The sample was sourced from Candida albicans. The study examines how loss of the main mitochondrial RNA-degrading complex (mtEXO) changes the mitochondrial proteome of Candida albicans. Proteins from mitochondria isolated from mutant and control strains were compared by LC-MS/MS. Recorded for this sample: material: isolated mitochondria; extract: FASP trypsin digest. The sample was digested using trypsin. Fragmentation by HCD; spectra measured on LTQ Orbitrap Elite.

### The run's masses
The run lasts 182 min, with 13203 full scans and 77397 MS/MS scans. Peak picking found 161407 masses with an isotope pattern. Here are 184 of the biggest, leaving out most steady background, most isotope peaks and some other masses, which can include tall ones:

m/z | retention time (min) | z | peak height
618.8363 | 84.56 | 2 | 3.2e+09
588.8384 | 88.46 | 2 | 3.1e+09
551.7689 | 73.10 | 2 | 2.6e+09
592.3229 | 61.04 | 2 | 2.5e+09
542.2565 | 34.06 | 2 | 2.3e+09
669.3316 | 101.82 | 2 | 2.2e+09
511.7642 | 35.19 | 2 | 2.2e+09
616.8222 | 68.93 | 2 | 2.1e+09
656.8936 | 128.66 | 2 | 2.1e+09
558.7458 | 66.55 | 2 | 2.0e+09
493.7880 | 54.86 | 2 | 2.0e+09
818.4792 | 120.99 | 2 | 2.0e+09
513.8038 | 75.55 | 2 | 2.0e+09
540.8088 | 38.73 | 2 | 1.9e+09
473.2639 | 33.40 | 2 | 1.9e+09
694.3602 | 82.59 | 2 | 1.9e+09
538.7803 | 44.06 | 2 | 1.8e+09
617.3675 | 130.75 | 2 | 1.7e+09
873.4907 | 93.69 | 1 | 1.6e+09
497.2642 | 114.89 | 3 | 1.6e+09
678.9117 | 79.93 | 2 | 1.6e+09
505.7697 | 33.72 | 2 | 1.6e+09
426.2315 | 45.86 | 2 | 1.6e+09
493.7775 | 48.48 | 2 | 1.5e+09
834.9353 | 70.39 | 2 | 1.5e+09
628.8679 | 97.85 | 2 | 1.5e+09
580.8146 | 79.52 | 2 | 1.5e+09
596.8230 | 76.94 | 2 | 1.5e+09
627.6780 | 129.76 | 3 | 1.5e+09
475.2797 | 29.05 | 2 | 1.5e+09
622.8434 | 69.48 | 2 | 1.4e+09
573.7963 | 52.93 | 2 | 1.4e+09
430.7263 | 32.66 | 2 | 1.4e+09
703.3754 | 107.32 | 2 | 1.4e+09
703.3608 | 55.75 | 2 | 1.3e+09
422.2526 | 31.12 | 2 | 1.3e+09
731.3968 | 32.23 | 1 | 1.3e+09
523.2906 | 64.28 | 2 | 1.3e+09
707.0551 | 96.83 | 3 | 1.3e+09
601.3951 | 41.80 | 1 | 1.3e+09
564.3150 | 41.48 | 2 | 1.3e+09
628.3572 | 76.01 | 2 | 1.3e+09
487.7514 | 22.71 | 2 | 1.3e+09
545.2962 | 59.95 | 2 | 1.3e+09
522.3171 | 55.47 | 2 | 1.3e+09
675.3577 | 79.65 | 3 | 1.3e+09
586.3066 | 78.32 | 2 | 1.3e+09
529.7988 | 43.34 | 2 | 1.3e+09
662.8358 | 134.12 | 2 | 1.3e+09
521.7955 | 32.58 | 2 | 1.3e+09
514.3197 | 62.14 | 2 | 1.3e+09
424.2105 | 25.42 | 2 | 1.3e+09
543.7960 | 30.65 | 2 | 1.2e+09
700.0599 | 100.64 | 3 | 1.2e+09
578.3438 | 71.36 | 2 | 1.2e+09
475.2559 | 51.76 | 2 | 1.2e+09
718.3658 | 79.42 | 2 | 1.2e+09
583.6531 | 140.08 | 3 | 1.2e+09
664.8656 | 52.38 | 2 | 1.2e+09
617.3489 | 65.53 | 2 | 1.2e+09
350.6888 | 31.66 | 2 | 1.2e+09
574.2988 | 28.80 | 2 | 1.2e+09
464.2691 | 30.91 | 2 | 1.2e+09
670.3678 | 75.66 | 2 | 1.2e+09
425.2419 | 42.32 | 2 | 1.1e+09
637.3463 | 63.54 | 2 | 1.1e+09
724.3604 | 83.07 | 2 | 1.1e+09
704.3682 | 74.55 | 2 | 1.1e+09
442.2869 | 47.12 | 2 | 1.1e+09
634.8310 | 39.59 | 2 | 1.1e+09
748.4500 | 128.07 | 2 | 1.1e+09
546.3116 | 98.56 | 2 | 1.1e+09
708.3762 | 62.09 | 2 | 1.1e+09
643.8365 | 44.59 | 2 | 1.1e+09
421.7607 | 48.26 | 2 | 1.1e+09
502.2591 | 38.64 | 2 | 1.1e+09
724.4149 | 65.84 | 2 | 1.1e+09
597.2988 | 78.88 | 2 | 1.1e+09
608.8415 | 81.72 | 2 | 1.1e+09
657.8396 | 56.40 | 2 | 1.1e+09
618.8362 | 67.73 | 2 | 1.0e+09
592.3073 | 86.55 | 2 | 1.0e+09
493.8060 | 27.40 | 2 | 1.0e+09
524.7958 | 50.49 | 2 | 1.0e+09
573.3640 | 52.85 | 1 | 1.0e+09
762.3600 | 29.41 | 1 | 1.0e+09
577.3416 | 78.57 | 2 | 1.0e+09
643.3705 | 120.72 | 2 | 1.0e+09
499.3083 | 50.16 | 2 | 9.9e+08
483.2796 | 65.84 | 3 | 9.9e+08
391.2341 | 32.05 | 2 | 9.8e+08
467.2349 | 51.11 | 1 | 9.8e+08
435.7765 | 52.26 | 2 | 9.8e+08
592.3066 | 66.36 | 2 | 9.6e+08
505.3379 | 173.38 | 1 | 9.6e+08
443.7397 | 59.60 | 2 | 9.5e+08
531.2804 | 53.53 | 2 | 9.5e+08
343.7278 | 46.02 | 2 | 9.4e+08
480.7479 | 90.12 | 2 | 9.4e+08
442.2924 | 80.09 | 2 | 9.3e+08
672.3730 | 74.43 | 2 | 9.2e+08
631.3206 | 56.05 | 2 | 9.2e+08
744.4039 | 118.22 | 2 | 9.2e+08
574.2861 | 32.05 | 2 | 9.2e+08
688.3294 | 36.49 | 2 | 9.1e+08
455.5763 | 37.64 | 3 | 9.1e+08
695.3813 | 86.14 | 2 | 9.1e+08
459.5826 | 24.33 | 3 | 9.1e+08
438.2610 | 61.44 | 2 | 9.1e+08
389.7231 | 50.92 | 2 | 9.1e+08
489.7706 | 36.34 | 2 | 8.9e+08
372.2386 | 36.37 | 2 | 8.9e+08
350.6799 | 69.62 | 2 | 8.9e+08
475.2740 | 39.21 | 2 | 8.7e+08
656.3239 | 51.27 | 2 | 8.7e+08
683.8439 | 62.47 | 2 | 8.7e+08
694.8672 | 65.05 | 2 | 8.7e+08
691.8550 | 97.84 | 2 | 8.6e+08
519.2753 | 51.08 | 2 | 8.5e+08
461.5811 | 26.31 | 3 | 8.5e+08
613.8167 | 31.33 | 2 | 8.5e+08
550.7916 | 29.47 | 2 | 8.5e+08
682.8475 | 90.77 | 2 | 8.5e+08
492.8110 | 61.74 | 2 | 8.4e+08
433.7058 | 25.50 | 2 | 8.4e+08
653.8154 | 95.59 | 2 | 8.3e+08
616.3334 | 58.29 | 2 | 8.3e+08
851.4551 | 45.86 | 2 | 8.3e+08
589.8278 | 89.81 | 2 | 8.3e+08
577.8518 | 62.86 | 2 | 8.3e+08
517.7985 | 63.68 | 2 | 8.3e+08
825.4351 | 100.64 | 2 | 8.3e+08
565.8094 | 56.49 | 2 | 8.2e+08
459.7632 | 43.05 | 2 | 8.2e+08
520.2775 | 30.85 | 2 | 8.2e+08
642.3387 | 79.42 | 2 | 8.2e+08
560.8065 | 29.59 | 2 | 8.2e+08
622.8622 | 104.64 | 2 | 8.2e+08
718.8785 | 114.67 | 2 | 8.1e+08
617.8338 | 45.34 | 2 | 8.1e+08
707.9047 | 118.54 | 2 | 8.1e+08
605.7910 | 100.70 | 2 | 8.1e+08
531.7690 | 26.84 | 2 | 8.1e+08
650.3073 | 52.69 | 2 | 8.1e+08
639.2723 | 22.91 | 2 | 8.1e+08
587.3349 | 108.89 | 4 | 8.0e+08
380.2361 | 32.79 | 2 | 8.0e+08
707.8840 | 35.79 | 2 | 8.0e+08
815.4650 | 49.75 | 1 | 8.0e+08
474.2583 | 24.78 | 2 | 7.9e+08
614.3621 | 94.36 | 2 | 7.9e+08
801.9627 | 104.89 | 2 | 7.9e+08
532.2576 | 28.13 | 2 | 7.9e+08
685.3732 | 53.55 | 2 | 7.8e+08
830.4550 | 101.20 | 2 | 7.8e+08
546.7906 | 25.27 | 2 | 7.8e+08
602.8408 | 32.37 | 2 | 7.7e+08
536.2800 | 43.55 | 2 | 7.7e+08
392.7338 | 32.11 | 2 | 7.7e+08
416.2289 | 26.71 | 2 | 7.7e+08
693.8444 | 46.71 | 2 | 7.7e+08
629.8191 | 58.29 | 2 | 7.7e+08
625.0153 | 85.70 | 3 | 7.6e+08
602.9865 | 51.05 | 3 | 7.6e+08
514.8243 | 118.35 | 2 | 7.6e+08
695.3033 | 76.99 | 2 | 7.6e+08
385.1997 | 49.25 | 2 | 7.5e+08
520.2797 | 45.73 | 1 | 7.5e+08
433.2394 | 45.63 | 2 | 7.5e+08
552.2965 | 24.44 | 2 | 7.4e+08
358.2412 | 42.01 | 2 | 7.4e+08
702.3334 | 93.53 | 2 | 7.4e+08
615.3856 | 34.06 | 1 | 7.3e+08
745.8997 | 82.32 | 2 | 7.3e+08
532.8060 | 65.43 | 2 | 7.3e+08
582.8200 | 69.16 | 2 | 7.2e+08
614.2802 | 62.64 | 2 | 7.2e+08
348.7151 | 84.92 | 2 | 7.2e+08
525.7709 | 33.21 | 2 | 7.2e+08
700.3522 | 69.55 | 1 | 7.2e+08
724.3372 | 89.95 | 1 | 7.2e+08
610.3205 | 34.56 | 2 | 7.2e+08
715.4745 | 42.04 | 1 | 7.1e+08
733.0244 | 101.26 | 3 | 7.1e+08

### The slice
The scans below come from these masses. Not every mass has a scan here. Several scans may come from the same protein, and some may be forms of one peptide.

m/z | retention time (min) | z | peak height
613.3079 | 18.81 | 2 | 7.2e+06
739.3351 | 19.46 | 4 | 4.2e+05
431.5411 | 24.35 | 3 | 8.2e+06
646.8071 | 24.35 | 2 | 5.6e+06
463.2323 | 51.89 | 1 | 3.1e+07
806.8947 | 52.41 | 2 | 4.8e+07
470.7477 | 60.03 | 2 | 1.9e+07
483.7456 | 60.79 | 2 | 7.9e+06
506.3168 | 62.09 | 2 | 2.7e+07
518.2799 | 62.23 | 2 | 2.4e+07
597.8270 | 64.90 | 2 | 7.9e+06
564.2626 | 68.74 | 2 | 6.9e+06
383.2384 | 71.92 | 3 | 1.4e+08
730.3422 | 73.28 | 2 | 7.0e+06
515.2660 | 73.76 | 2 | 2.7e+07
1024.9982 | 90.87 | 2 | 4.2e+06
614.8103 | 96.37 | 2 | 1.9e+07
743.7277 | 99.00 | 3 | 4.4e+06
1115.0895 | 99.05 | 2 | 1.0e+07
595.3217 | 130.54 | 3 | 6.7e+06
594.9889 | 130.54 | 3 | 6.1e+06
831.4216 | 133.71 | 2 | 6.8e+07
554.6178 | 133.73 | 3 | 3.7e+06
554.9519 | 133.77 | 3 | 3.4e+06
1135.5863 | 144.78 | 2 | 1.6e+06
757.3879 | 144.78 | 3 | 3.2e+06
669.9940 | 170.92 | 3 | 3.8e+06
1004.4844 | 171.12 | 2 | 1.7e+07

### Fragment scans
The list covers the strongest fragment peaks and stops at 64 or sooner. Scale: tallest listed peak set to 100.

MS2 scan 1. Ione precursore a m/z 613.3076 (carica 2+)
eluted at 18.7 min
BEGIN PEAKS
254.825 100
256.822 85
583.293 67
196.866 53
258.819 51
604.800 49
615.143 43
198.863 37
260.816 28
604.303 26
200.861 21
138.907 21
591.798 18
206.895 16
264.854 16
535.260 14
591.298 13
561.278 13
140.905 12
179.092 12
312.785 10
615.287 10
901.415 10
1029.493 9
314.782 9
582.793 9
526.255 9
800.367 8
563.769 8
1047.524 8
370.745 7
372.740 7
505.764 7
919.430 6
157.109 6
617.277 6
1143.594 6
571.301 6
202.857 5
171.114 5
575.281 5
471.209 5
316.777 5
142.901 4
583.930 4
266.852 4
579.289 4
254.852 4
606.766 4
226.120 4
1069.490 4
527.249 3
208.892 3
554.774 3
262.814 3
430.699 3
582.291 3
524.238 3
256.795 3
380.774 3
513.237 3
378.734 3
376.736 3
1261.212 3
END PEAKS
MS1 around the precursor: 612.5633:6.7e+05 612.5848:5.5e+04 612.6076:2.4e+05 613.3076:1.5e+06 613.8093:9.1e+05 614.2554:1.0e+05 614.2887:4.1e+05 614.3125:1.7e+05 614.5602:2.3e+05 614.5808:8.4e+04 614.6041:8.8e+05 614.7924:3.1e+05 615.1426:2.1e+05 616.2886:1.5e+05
Ranked matches: no peptide assigned

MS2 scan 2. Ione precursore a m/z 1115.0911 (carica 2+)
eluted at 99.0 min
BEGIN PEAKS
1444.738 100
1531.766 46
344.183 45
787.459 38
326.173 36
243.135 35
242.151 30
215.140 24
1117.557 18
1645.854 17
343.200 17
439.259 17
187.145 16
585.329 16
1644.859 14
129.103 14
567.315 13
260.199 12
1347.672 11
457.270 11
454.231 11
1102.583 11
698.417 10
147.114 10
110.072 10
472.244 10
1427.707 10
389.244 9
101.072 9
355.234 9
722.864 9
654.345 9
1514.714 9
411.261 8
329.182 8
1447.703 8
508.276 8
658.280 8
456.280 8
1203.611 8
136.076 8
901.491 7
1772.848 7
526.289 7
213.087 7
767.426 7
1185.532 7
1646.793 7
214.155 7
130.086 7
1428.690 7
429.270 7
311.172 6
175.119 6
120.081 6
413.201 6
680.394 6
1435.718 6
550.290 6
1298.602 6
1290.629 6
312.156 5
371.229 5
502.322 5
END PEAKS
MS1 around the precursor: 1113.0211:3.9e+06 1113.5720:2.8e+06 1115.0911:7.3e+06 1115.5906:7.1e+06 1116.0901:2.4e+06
Ranked matches:
- LETIQLSPGSTSNNPSTLELK: 99%
Peaks accounted for:
y14+ 1444.738
y15+ 1531.766
b3+ 344.183
y7+ 787.459
b3-H2O+ 326.173
b2+ 243.135
internal IQ 242.151
a2+ 215.140
y16+ M+1 1645.854
internal TIQ 343.200
b4-H2O+ 439.259
b5+ 585.329
y16+ 1644.859
y1-H2O+ 129.103
b5-H2O+ 567.315
y2+ 260.199
y13+ 1347.672
b4+ 457.270
y10+ 1102.583
b6+ 698.417
y1+ 147.114
internal ETIQ 472.244
y14-NH3+ 1427.707
y3+ 389.244
imm(Q) 101.072
internal IQL 355.234
y14++ 722.864
y15-NH3+ 1514.714
internal QLS 329.182
internal TIQL 456.280
y11+ 1203.611
y8+ 901.491
b7-H2O+ 767.426
internal IQ-CO 214.155
y1-NH3+ 130.086
a4+ 429.270
internal QLS-H2O 311.172
b6-H2O+ 680.394
y12+ 1290.629
y3-H2O+ 371.229
y4+ 502.322

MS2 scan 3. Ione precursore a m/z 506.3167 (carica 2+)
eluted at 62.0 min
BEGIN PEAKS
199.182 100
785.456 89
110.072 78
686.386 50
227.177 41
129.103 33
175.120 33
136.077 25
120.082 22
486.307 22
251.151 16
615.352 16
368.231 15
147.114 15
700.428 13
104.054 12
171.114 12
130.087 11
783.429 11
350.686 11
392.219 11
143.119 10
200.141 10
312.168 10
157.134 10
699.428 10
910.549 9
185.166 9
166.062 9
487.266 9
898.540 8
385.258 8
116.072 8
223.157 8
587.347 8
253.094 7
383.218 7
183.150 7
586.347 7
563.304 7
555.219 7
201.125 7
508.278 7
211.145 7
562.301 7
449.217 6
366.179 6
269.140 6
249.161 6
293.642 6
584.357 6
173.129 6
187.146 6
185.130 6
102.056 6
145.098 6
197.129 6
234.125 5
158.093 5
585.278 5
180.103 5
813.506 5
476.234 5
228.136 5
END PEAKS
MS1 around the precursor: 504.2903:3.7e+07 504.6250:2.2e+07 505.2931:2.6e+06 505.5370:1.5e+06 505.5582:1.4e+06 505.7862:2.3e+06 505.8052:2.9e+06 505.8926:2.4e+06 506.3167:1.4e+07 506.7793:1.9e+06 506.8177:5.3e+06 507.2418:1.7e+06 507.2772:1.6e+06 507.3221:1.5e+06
Ranked matches:
- IIVAETPLR: 99%
Peaks accounted for:
a2+ 199.182
y7+ 785.456
y6+ 686.386
b2+ 227.177
y1+ 175.120
y4+ 486.307
y5+ 615.352
y3-NH3+ 368.231
internal VA 171.114
internal VA-CO 143.119
y8+ 898.540
y3+ 385.258
internal PL-CO 183.150
internal PL 211.145
imm(E) 102.056
y1-NH3+ 158.093

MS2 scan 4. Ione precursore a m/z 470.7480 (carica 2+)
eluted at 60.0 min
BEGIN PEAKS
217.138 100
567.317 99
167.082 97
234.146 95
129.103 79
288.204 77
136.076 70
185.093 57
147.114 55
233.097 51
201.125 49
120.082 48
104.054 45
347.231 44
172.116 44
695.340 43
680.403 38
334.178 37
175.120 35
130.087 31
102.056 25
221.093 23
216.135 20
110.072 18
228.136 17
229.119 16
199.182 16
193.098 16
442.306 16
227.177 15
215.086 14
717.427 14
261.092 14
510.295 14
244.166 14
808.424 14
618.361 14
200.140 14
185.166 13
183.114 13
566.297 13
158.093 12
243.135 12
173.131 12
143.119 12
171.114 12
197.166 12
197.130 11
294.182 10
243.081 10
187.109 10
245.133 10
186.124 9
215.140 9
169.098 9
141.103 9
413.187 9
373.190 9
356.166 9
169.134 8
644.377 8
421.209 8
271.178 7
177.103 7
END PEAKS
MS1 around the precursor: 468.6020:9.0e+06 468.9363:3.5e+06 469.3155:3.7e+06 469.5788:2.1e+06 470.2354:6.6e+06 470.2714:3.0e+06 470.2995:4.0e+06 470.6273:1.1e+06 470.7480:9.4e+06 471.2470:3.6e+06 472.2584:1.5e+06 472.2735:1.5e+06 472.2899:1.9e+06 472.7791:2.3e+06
Ranked matches:
- EMIGYLSK: 99%
Peaks accounted for:
y5+ 567.317
y2+ 234.146
y1-H2O+ 129.103
imm(Y) 136.076
y1+ 147.114
a2+ 233.097
imm(M) 104.054
y3+ 347.231
y6+ 680.403
internal IGY 334.178
y1-NH3+ 130.087
a1+ 102.056
y2-H2O+ 216.135
b2+ 261.092
y4+ 510.295
b2-H2O+ 243.081
b4-H2O+ 413.187
b3-H2O+ 356.166
internal GYLS 421.209

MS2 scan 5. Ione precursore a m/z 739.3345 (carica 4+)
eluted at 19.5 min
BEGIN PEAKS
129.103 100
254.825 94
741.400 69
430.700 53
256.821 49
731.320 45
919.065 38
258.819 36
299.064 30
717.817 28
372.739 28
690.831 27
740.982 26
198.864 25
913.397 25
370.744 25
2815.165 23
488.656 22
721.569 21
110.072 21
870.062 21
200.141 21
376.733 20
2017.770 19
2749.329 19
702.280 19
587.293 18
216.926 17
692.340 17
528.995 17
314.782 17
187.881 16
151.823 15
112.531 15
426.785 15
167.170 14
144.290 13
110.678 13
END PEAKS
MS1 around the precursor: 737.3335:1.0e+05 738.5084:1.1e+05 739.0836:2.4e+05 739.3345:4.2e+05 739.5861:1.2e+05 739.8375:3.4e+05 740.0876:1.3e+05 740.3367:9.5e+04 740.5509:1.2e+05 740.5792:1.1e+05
Ranked matches: unknown

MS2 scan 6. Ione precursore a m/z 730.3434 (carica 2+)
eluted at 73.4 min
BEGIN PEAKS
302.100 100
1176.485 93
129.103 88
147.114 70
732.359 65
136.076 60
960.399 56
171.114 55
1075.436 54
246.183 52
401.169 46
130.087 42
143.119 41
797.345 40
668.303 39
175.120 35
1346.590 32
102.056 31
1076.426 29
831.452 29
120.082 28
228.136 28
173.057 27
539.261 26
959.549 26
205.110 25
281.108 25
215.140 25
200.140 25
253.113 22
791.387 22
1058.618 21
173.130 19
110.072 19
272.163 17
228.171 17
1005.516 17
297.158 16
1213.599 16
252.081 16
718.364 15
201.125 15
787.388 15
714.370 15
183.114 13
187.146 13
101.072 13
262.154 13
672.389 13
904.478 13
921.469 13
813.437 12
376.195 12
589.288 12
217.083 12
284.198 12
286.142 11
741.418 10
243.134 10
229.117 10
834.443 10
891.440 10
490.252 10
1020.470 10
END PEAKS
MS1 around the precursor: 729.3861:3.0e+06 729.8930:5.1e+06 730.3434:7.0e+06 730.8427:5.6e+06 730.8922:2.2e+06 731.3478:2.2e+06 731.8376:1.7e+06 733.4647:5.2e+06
Ranked matches:
- IGITDYEEYNSR: 99%
Peaks accounted for:
y9+ 1176.485
imm(Y) 136.076
b2+ 171.114
y8+ 1075.436
a2+ 143.119
y6+ 797.345
y5+ 668.303
y1+ 175.120
y11+ 1346.590
imm(E) 102.056
y4+ 539.261
internal GIT 272.163
y2+ 262.154
y3+ 376.195
b3+ 284.198
Likely interfering peptide: DGEVVKIEVEDVK (2+, m/z 729.89): y1+ 147.114, b2+ 173.057, y2+ 246.183, b3+ 302.100, b4+ 401.169, y4+ 490.252, y6+ 718.364, b7+ 741.418, y7+ 831.452, y8+ 959.549, y9+ 1058.618, b11+ 1213.599

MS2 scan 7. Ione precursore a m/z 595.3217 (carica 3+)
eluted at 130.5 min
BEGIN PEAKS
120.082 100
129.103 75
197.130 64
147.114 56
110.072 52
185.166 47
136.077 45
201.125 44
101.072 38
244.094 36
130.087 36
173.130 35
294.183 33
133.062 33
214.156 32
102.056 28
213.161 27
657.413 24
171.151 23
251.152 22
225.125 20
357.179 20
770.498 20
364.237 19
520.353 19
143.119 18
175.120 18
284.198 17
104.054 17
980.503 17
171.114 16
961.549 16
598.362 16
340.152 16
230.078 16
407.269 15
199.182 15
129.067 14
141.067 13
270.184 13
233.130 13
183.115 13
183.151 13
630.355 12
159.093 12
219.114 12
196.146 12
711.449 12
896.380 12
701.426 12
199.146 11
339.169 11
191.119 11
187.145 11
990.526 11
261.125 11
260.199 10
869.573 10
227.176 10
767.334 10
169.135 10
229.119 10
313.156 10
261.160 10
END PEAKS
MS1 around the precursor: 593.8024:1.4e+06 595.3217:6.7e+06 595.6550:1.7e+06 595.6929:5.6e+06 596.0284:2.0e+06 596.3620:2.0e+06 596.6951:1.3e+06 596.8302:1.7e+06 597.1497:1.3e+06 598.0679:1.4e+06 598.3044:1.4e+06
Ranked matches:
- QLDQANDEVLHLLFK at M+1: 99%
Peaks accounted for:
imm(F) 120.082
y1-H2O+ 129.103
y1+ 147.114
imm(H) 110.072
a1+ 101.072
y1-NH3+ 130.087
y2+ 294.183
a2+ 214.156
imm(E) 102.056
y5+ 657.413
b2-NH3+ 225.125
b3+ 357.179
y6+ 770.498
internal LHL 364.237
y4+ 520.353
b3-NH3+ 340.152
y3+ 407.269
b8-H2O+ 896.380
b3-H2O+ 339.169
y7+ 869.573
b7-H2O+ 767.334

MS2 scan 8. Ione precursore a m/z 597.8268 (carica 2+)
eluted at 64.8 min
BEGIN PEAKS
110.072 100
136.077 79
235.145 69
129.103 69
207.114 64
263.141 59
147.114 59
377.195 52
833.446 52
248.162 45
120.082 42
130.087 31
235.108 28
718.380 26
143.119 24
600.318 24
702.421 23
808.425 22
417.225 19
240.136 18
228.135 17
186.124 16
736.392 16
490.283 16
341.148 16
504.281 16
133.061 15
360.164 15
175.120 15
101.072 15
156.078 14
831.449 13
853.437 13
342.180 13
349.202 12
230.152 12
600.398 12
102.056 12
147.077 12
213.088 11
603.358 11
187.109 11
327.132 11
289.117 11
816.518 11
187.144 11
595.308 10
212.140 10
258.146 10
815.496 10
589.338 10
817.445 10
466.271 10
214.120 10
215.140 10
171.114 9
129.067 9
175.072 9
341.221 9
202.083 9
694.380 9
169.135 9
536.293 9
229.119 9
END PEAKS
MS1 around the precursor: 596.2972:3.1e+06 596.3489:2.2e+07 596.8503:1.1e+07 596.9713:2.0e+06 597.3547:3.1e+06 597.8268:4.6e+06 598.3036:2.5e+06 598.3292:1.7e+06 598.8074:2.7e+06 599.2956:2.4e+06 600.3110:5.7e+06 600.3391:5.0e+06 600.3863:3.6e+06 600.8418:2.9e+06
Ranked matches:
- VYVPPDYTIK: 85%
Peaks accounted for:
imm(Y) 136.077
a2+ 235.145
y1-H2O+ 129.103
b2+ 263.141
y1+ 147.114
y7+ 833.446
y1-NH3+ 130.087
y6-H2O+ 718.380
y7++ 417.225
y6+ 736.392

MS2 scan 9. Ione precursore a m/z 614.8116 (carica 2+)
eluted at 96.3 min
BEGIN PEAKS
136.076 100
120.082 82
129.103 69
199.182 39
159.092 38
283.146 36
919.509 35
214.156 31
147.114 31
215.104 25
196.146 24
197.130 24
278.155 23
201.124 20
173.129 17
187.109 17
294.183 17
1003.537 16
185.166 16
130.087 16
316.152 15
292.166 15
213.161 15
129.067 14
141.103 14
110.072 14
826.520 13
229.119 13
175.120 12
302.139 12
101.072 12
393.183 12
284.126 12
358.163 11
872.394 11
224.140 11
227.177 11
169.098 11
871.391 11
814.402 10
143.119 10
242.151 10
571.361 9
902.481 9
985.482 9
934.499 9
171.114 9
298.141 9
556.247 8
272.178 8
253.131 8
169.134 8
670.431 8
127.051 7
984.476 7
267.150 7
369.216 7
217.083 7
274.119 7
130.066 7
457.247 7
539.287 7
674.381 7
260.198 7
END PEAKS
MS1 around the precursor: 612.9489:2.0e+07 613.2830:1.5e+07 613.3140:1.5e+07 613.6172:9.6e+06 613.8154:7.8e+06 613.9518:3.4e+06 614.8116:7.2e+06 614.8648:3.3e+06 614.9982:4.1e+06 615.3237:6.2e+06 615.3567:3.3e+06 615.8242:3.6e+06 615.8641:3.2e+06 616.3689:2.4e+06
Ranked matches:
- VDSIVEEYKF: 99%
Peaks accounted for:
imm(Y) 136.076
imm(F) 120.082
b2+ 215.104
a2+ 187.109
y2+ 294.183
internal DSI 316.152
b3+ 302.139
b3-H2O+ 284.126
internal VEE 358.163
y6+ 814.402
internal DSI-H2O 298.141
y3+ 457.247

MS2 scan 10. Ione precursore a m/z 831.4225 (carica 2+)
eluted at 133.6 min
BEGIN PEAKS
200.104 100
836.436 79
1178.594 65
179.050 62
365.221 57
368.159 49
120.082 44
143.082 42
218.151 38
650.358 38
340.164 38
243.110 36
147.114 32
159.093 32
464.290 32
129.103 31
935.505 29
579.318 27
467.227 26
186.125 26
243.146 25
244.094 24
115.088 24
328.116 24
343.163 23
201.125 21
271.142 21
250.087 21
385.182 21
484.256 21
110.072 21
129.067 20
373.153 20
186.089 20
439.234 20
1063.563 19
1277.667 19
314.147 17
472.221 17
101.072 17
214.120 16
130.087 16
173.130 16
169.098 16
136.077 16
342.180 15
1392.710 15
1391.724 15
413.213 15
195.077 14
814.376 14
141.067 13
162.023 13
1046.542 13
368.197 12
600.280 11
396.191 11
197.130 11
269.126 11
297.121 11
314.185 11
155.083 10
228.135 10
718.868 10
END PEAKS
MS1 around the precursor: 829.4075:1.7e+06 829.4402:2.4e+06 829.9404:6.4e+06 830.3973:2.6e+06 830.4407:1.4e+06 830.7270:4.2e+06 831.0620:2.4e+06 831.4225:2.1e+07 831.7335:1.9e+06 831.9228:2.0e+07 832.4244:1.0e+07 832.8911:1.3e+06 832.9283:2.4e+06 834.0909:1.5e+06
Ranked matches:
- AAGANVDQVWADVFAK: 99%
Peaks accounted for:
b3+ 200.104
y7+ 836.436
y10+ 1178.594
y3+ 365.221
b5-NH3+ 368.159
imm(F) 120.082
b2+ 143.082
y2+ 218.151
y6+ 650.358
internal GAN 243.110
y1+ 147.114
imm(W) 159.093
y4+ 464.290
y1-H2O+ 129.103
y8+ 935.505
y5+ 579.318
b6-NH3+ 467.227
internal NV-CO 186.125
a4+ 243.146
internal DQ 244.094
a2+ 115.088
internal VDQ 343.163
y2-NH3+ 201.125
b4+ 271.142
b5+ 385.182
b6+ 484.256
internal AG 129.067
internal WAD 373.153
internal AN 186.089
y9+ 1063.563
y11+ 1277.667
internal AGAN 314.147
internal VWAD 472.221
imm(Q) 101.072
internal NV 214.120
y1-NH3+ 130.087
internal GANV 342.180
y9-NH3+ 1046.542
internal QV 228.135

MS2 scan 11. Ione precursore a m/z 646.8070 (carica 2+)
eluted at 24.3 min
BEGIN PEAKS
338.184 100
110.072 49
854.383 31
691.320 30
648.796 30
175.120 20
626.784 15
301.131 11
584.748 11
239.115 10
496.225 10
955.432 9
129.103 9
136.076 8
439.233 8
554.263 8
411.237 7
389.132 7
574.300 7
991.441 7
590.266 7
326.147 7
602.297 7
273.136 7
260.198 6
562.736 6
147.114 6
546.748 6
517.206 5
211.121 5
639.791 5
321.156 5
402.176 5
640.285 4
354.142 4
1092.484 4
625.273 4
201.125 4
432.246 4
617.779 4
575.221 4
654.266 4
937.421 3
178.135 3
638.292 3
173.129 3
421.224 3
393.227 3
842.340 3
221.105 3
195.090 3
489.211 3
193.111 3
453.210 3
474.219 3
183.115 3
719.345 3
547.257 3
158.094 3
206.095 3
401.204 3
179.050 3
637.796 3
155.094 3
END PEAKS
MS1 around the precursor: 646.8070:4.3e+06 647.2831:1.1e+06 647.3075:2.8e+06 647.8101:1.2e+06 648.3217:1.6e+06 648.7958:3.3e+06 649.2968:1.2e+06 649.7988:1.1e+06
Ranked matches:
- ISTHYHTDYR: 99%
Peaks accounted for:
y2+ 338.184
imm(H) 110.072
y6+ 854.383
y5+ 691.320
y1+ 175.120
internal HY 301.131
internal TH 239.115
y7++ 496.225
b8+ 955.432
imm(Y) 136.076
b4+ 439.233
y4+ 554.263
a4+ 411.237
a5+ 574.300
y7+ 991.441
y9++ 590.266
internal STH 326.147
b5+ 602.297
internal HY-CO 273.136
y8++ 546.748
internal YHTD 517.206
internal TH-CO 211.121
y2-NH3+ 321.156
internal THY 402.176
internal HTD 354.142
y8+ 1092.484
b2+ 201.125
b8-H2O+ 937.421
precursor-NH3++ 638.292
a2+ 173.129
b4-H2O+ 421.224
internal TH-H2O 221.105
internal STHY 489.211
y3+ 453.210
b2-H2O+ 183.115
y1-NH3+ 158.094
precursor-H2O++ 637.796

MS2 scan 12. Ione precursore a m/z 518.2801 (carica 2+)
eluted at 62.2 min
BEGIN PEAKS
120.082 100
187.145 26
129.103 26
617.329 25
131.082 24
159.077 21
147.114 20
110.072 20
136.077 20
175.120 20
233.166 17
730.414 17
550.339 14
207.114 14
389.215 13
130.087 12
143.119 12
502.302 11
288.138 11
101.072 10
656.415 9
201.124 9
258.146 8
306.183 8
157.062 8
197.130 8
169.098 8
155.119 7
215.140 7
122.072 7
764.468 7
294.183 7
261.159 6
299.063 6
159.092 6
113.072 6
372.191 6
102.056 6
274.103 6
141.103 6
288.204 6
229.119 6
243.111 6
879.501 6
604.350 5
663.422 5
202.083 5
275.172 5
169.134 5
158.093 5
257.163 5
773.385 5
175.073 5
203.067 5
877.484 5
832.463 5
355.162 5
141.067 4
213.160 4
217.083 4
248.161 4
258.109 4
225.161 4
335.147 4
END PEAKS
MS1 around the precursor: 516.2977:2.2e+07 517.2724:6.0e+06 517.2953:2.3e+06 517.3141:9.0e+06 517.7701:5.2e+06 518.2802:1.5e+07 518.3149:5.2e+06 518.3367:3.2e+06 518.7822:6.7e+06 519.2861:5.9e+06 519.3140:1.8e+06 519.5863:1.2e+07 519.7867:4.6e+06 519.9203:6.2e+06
Ranked matches:
- ASFIDINQK: 99%
Peaks accounted for:
imm(F) 120.082
y1-H2O+ 129.103
y5+ 617.329
a2+ 131.082
b2+ 159.077
y1+ 147.114
internal FI-CO 233.166
y6+ 730.414
y3+ 389.215
y1-NH3+ 130.087
y4+ 502.302
b3-H2O+ 288.138
imm(Q) 101.072
internal ID-CO 201.124
y2-NH3+ 258.146
internal FI 261.159
y3-NH3+ 372.191
internal ID 229.119
internal NQ 243.111
y2+ 275.172
y2-H2O+ 257.163
y7+ 877.484
b2-H2O+ 141.067

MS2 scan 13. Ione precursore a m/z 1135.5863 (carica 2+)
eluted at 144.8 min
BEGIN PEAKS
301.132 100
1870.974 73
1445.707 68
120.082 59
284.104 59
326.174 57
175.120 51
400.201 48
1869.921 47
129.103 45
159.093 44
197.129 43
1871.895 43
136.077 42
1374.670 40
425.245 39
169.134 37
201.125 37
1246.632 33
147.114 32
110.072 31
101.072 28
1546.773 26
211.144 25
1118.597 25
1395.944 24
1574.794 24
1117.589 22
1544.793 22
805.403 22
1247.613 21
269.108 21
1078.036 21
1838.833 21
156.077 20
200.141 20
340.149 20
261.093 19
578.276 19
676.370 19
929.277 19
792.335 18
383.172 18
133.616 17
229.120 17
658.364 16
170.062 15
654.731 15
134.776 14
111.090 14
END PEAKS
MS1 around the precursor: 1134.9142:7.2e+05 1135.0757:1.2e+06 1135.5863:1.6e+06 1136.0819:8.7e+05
Ranked matches:
- WNVPVEVAQEQALNLMNASR at M+1: 99%
Peaks accounted for:
b2+ 301.132
y13+ 1445.707
b2-NH3+ 284.104
internal PVE 326.174
y1+ 175.120
b3+ 400.201
imm(W) 159.093
y12+ 1374.670
internal VPVE 425.245
y11+ 1246.632
imm(Q) 101.072
y10+ M+1 1118.597
y10+ 1117.589
y14+ 1544.793
y7+ 805.403
y5+ 578.276
b3-NH3+ 383.172

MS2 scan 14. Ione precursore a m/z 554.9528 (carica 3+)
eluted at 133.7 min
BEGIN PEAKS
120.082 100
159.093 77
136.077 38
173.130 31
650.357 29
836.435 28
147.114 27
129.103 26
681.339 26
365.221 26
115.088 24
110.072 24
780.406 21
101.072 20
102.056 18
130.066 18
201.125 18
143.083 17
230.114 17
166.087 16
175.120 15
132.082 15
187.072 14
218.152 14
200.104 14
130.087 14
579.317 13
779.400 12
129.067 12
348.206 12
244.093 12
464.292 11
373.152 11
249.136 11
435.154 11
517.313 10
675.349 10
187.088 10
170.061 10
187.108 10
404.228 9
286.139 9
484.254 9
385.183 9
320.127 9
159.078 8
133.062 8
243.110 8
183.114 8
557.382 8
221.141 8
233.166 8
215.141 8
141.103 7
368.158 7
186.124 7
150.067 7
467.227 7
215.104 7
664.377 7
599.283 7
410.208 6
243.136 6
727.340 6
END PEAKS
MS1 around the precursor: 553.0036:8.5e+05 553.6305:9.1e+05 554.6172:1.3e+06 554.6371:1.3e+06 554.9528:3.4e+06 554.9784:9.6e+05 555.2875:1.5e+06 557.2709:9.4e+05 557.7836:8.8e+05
Ranked matches:
- AAGANVDQVWADVFAK at M+1: 99%
Peaks accounted for:
imm(F) 120.082
imm(W) 159.093
y6+ 650.357
y7+ 836.435
y1+ 147.114
y1-H2O+ 129.103
y3+ 365.221
a2+ 115.088
imm(Q) 101.072
y2-NH3+ 201.125
b2+ 143.083
internal AD 187.072
y2+ 218.152
b3+ 200.104
y1-NH3+ 130.087
y5+ 579.317
internal AG 129.067
internal DQ 244.093
y4+ 464.292
internal WAD 373.152
internal VD-CO 187.108
internal ADV 286.139
b6+ 484.254
b5+ 385.183
internal AD-CO 159.078
internal GAN 243.110
y3++ 183.114
b5-NH3+ 368.158
b6-NH3+ 467.227
internal VD 215.104
b7+ 599.283
y7-NH3++ 410.208
b8+ 727.340

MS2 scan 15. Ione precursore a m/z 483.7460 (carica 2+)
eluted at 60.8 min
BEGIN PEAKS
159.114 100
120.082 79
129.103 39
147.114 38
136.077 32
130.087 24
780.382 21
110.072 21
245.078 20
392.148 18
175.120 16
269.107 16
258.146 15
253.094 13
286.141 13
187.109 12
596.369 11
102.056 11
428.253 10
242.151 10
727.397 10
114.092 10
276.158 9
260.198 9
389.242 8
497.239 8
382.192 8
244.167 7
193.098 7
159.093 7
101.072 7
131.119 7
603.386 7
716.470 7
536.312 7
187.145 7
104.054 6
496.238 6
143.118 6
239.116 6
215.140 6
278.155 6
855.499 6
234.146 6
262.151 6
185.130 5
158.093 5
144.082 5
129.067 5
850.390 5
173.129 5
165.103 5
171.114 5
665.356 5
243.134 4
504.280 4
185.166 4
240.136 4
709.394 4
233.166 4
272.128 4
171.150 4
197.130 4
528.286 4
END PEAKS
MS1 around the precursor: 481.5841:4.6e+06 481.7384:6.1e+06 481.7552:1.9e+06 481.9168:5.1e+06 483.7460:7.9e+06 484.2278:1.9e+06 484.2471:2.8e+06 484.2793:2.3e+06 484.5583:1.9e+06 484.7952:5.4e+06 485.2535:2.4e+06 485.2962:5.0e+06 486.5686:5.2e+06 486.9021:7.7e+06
Ranked matches:
- SVDEFLEK: 99%
Peaks accounted for:
a2+ 159.114
imm(F) 120.082
y1-H2O+ 129.103
y1+ 147.114
y1-NH3+ 130.087
y6+ 780.382
internal DE 245.078
internal DEF 392.148
y2-H2O+ 258.146
b2+ 187.109
imm(E) 102.056
y2+ 276.158
y3+ 389.242
y4+ 536.312
internal LE-CO 215.140
y5+ 665.356
internal LE 243.134

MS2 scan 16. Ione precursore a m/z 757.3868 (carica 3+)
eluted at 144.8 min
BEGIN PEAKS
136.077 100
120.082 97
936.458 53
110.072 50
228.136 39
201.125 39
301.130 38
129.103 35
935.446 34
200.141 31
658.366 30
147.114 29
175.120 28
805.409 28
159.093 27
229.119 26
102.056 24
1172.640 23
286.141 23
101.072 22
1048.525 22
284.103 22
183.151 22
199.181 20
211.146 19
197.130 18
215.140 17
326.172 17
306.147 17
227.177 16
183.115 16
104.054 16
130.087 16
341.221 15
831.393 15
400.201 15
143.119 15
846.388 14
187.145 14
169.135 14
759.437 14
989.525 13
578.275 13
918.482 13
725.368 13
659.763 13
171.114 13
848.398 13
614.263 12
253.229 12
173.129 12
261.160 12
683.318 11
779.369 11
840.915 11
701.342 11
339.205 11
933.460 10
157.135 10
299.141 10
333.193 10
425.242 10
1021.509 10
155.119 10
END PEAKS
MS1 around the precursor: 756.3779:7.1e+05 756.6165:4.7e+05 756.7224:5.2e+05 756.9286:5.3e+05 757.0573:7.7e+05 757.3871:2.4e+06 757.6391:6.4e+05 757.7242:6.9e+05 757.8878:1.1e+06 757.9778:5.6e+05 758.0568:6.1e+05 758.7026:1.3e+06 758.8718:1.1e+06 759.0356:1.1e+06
Ranked matches:
- WNVPVEVAQEQALNLMNASR at M+1: 80%
- WNVPVEVAQ[Deamidated]EQALNLMNASR: 5%
Either deamidation, or the instrument picked a heavier isotope.
Peaks accounted for, taking the likeliest candidate:
b2+ 301.130
y1+ 175.120
y7+ 805.409
imm(W) 159.093
imm(E) 102.056
imm(Q) 101.072
b2-NH3+ 284.103
imm(M) 104.054
b3+ 400.201
y9+ 989.525
y5+ 578.275
y8+ 918.482
b6+ 725.368
y3+ 333.193

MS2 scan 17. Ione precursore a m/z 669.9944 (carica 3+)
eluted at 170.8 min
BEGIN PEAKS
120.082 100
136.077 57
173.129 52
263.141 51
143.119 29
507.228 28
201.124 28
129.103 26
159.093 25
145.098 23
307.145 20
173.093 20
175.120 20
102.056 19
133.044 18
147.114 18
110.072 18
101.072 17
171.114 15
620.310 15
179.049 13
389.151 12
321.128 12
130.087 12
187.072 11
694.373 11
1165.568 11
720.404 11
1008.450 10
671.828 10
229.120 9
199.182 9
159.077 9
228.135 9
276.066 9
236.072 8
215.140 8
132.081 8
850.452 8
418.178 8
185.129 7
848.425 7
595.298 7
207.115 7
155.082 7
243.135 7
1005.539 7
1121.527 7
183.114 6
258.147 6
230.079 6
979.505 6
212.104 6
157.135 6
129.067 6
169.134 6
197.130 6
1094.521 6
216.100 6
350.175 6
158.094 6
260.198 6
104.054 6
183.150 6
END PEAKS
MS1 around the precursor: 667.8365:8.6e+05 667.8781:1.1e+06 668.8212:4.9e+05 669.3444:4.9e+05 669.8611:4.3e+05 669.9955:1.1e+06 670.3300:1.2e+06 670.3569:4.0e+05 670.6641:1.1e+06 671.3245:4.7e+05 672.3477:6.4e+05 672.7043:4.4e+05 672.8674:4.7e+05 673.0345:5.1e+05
Ranked matches:
- SIGELNC[Carbamidomethyl]ILC[Carbamidomethyl]DLIAEC[Carbamidomethyl]K: 99%
Peaks accounted for:
a2+ 173.129
y4+ 507.228
b2+ 201.124
y1-H2O+ 129.103
y2+ 307.145
imm(E) 102.056
imm(C(cam)) 133.044
y1+ 147.114
y5+ 620.310
internal LC[Carbamidomethyl]D 389.151
y1-NH3+ 130.087
y8+ 1008.450
y3-H2O+ 418.178
y7+ 848.425
y9+ 1121.527
b2-H2O+ 183.114
b3+ 258.147

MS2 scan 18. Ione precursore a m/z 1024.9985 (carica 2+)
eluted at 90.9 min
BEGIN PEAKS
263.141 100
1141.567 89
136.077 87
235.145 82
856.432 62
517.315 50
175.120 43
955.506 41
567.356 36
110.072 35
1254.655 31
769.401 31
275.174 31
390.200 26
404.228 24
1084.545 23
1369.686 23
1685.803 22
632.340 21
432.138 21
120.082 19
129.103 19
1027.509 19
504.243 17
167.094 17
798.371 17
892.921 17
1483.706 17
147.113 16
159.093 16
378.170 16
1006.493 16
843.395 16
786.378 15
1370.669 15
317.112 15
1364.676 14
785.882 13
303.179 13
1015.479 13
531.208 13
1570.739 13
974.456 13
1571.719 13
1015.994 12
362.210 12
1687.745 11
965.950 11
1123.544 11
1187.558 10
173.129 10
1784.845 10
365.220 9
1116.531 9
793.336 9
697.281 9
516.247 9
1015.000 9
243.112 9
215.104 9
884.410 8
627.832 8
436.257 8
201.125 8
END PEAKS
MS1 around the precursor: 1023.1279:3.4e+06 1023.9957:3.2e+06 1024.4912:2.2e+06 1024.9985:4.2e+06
Ranked matches:
- VYVDSNDLGEVSHDLTQR at M+2: 99%
Peaks accounted for:
b2+ 263.141
y10+ 1141.567
imm(Y) 136.077
a2+ 235.145
y7+ 856.432
y4+ 517.315
y1+ 175.120
y8+ 955.506
imm(H) 110.072
y11+ 1254.655
y6+ 769.401
y3+ 404.228
y9+ 1084.545
y12+ 1369.686
y15+ 1685.803
y5+ 632.340
internal DSND 432.138
y16++ 892.921
y13+ 1483.706
internal YVD 378.170
y15++ 843.395
y14++ M+1 786.378
internal DSN 317.112
y14++ 785.882
y2+ 303.179
precursor-NH3++ 1015.479
y14+ 1570.739
y17++ 974.456
b3+ 362.210
y17-NH3++ 965.950
y10-H2O+ 1123.544
y16+ 1784.845
b7+ 793.336
precursor-H2O++ 1015.000
internal VD 215.104
y16-NH3++ 884.410
y11++ 627.832

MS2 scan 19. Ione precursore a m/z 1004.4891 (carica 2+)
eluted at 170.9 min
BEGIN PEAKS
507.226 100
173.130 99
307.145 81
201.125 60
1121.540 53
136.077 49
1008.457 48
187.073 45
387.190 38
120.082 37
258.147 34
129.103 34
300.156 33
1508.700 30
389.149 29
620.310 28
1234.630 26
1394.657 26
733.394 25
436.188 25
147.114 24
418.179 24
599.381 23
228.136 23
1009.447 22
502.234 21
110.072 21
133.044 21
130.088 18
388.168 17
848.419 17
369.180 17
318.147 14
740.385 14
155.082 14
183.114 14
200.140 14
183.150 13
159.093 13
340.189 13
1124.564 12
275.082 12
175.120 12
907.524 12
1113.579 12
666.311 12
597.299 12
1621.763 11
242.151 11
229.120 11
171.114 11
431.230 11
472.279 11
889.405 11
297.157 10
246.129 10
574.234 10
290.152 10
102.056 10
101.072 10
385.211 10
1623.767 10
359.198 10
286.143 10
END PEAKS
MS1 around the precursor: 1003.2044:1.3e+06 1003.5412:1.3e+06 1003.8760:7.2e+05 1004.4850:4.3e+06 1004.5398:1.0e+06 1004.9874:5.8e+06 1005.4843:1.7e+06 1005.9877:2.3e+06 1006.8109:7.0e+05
Same neutral mass as scan 17, at another charge and at about the same time. Shared peaks include that scan's b3+, y1+, y2+, y4+, y5+, y7+, y8+ and y9+.
Ranked matches:
- SIGELNC[Carbamidomethyl]ILC[Carbamidomethyl]DLIAEC[Carbamidomethyl]K: 99%
Peaks accounted for:
y4+ 507.226
a2+ 173.130
y2+ 307.145
b2+ 201.125
y9+ 1121.540
y8+ 1008.457
internal GE 187.073
b4+ 387.190
b3+ 258.147
y1-H2O+ 129.103
internal IGE 300.156
y12+ 1508.700
internal LC[Carbamidomethyl]D 389.149
y5+ 620.310
y10+ 1234.630
y11+ 1394.657
y6+ 733.394
y3+ 436.188
y1+ 147.114
y3-H2O+ 418.179
internal LN 228.136
internal ILC[Carbamidomethyl]D 502.234
imm(C(cam)) 133.044
y1-NH3+ 130.088
internal LNC[Carbamidomethyl] 388.168
y7+ 848.419
b4-H2O+ 369.180
b2-H2O+ 183.114
internal LN-CO 200.140
internal NC[Carbamidomethyl] 275.082
internal DL 229.120
internal IG 171.114
imm(E) 102.056
a4+ 359.198
Likely interfering peptide: SPTVPDLSLVDLPGYIQVEAADQPIELK (3+, m/z 1003.21): b3+ 286.143, b4+ 385.211, y5+ 599.381, y10+ 1113.579

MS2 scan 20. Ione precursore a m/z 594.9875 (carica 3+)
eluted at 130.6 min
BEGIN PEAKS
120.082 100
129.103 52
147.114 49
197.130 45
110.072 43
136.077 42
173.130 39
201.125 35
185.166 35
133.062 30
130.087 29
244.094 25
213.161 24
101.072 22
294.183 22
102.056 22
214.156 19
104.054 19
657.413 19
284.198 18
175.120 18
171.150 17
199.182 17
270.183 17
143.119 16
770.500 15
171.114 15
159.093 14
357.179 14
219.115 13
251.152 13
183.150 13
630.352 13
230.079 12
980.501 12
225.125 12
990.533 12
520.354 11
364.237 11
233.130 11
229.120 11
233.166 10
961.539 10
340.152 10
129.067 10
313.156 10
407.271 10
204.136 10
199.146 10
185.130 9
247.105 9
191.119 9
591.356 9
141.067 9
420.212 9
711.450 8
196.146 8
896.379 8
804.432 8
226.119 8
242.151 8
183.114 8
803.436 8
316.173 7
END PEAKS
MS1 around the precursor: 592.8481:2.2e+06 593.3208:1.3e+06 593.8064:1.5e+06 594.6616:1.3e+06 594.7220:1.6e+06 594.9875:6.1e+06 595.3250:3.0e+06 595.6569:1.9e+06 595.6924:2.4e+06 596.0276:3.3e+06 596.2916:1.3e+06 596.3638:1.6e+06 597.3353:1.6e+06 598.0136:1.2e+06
Ranked matches:
- QLDQANDEVLHLLFK: 99%
Peaks accounted for:
imm(F) 120.082
y1-H2O+ 129.103
y1+ 147.114
imm(H) 110.072
y1-NH3+ 130.087
a1+ 101.072
y2+ 294.183
imm(E) 102.056
a2+ 214.156
y5+ 657.413
y6+ 770.500
b3+ 357.179
b2-NH3+ 225.125
y4+ 520.354
internal LHL 364.237
b3-NH3+ 340.152
y3+ 407.271
y3++ 204.136
b8-H2O+ 896.379
b2+ 242.151

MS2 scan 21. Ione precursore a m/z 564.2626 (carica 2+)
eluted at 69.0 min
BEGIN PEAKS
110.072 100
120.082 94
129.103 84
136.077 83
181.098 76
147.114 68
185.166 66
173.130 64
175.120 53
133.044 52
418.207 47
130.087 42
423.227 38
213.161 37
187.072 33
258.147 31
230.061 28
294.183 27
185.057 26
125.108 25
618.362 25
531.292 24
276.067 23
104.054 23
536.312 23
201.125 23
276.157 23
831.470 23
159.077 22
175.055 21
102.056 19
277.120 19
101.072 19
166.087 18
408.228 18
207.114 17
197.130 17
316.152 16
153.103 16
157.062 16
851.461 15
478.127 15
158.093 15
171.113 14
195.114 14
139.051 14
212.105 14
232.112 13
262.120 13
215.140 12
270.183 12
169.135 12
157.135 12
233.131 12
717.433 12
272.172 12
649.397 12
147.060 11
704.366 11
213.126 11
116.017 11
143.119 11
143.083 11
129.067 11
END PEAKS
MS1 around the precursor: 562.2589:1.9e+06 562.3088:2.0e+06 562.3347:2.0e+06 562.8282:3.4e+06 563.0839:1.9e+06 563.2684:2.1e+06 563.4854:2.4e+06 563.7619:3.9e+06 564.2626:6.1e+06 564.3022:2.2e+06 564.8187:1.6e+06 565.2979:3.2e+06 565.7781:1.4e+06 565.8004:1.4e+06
Ranked matches:
- C[Carbamidomethyl]DSDILFEK at M+1: 99%
Peaks accounted for:
imm(F) 120.082
y1-H2O+ 129.103
y1+ 147.114
a1+ 133.044
y1-NH3+ 130.087
y3+ 423.227
y2-H2O+ 258.147
b2+ 276.067
y4+ 536.312
y2+ 276.157
imm(E) 102.056
internal SDI 316.152
y7+ 851.461
b4+ 478.127
y5+ 649.397

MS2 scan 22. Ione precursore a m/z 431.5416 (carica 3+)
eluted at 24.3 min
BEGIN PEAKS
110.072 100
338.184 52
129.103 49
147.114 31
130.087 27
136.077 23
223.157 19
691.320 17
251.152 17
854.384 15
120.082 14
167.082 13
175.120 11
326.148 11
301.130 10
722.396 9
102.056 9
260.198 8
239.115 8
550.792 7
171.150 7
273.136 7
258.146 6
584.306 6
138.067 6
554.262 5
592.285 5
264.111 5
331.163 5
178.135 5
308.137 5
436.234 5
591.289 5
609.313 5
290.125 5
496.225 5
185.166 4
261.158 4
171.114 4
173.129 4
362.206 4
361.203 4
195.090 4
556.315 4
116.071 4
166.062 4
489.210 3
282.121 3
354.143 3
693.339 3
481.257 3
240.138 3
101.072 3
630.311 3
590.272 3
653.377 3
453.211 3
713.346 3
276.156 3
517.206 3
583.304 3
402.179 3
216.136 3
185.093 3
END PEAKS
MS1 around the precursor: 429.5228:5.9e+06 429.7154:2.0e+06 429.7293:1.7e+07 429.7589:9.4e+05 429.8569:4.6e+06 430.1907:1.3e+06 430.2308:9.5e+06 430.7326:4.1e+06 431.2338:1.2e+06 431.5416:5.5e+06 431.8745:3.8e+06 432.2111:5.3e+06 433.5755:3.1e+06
The same neutral mass as scan 11, at another charge and at about the same time. Recurring here: that scan's y1+, y2+, y3+, y4+, y5+, y6+, y7++ and y9++.
Ranked matches:
- ISTHYHTDYR: 99%
Peaks accounted for:
imm(H) 110.072
y2+ 338.184
imm(Y) 136.077
y5+ 691.320
y6+ 854.384
y1+ 175.120
internal STH 326.148
y4+ 554.262
internal STH-H2O 308.137
y7++ 496.225
a2+ 173.129
internal STHY 489.210
internal HTD 354.143
y9++ 590.272
y3+ 453.211
internal YHTD 517.206
internal THY 402.179

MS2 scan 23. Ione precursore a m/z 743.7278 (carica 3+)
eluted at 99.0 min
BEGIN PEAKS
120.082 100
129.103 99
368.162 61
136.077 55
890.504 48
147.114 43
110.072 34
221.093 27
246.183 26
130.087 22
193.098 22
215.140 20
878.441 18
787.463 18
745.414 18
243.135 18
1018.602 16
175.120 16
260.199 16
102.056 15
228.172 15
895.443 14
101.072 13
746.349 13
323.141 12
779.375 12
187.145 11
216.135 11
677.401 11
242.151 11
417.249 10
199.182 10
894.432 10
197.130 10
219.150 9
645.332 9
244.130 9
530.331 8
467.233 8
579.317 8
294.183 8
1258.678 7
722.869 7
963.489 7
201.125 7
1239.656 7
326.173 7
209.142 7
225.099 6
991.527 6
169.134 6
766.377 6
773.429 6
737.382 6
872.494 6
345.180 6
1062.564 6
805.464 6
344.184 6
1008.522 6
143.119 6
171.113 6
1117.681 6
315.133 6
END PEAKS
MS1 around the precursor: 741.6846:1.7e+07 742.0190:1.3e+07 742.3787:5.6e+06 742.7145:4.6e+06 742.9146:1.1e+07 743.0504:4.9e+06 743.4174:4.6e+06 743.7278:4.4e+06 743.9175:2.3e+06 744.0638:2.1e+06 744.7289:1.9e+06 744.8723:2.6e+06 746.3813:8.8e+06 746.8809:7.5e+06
The same neutral mass as scan 2, in a different charge state and at about the same time. Recurring here: scan 2's b2+, b3+, y1+, y2+, y7+ and y14++.
Ranked matches:
- LETIQLSPGSTSNNPSTLELK: 90%
Peaks accounted for:
y1-H2O+ 129.103
y1+ 147.114
y1-NH3+ 130.087
a2+ 215.140
y17-NH3++ 878.441
y7+ 787.463
b2+ 243.135
y2+ 260.199
imm(E) 102.056
imm(Q) 101.072
y14++ 722.869
b3-H2O+ 326.173
y15++ 766.377
b3+ 344.184

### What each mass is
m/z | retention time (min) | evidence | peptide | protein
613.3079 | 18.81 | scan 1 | unknown | -
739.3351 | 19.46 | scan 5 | unknown | -
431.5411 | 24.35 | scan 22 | ISTHYHTDYR | ER membrane protein complex subunit 5 (A0A1D8PS74)
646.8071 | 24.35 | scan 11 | ISTHYHTDYR | ER membrane protein complex subunit 5 (A0A1D8PS74)
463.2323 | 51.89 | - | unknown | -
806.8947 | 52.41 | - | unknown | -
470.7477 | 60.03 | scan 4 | EMIGYLSK | MEF2
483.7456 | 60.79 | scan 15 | SVDEFLEK | SPA2
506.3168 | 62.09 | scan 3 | IIVAETPLR | MEF2
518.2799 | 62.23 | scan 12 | ASFIDINQK | ER membrane protein complex subunit 5 (A0A1D8PS74)
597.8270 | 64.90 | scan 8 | VYVPPDYTIK | MEF2
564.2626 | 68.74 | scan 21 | C[Carbamidomethyl]DSDILFEK at M+1 | SPA2
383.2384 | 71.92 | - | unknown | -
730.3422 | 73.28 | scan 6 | IGITDYEEYNSR | ER membrane protein complex subunit 5 (A0A1D8PS74)
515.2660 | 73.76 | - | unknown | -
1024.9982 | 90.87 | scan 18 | VYVDSNDLGEVSHDLTQR at M+2 | MEF2
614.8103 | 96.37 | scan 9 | VDSIVEEYKF | MEF2
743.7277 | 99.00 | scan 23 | LETIQLSPGSTSNNPSTLELK | SPA2
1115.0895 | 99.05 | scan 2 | LETIQLSPGSTSNNPSTLELK | SPA2
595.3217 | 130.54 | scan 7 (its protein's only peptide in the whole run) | QLDQANDEVLHLLFK at M+1 | HRT2 (rests on one peptide)
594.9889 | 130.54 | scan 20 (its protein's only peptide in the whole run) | QLDQANDEVLHLLFK | HRT2 (rests on one peptide)
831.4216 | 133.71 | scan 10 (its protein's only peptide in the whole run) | AAGANVDQVWADVFAK | RPP1B (rests on one peptide)
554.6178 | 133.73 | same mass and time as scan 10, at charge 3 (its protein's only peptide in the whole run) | AAGANVDQVWADVFAK | RPP1B (rests on one peptide)
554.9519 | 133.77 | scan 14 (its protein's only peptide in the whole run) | AAGANVDQVWADVFAK at M+1 | RPP1B (rests on one peptide)
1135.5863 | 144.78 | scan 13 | WNVPVEVAQEQALNLMNASR at M+1 | MEF2
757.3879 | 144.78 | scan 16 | WNVPVEVAQEQALNLMNASR at M+1 (uncertain) | MEF2
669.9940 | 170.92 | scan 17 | SIGELNC[Carbamidomethyl]ILC[Carbamidomethyl]DLIAEC[Carbamidomethyl]K | SPA2
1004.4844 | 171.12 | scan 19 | SIGELNC[Carbamidomethyl]ILC[Carbamidomethyl]DLIAEC[Carbamidomethyl]K | SPA2

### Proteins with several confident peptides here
- Scans 2, 15, 17, 19, 21 and 23: 4 peptides of Spa2p (SPA2, A0A1D8PFH4). These scans cover residues 424-452, 518-526 and 584-600 of its 1466 residues.
- Scans 3, 4, 8, 9, 13, 16 and 18: 6 peptides of Ribosome-releasing factor 2, mitochondrial (MEF2, Q5AAV3). These scans cover residues 644-663, 687-704, 733-742, 756-772 and 798-807 of its 807 residues.
- Scans 6, 11, 12 and 22: 3 peptides of ER membrane protein complex subunit 5 (CAALFM_CR02380CA, A0A1D8PS74). These scans cover residues 31-40 and 104-124 of its 135 residues.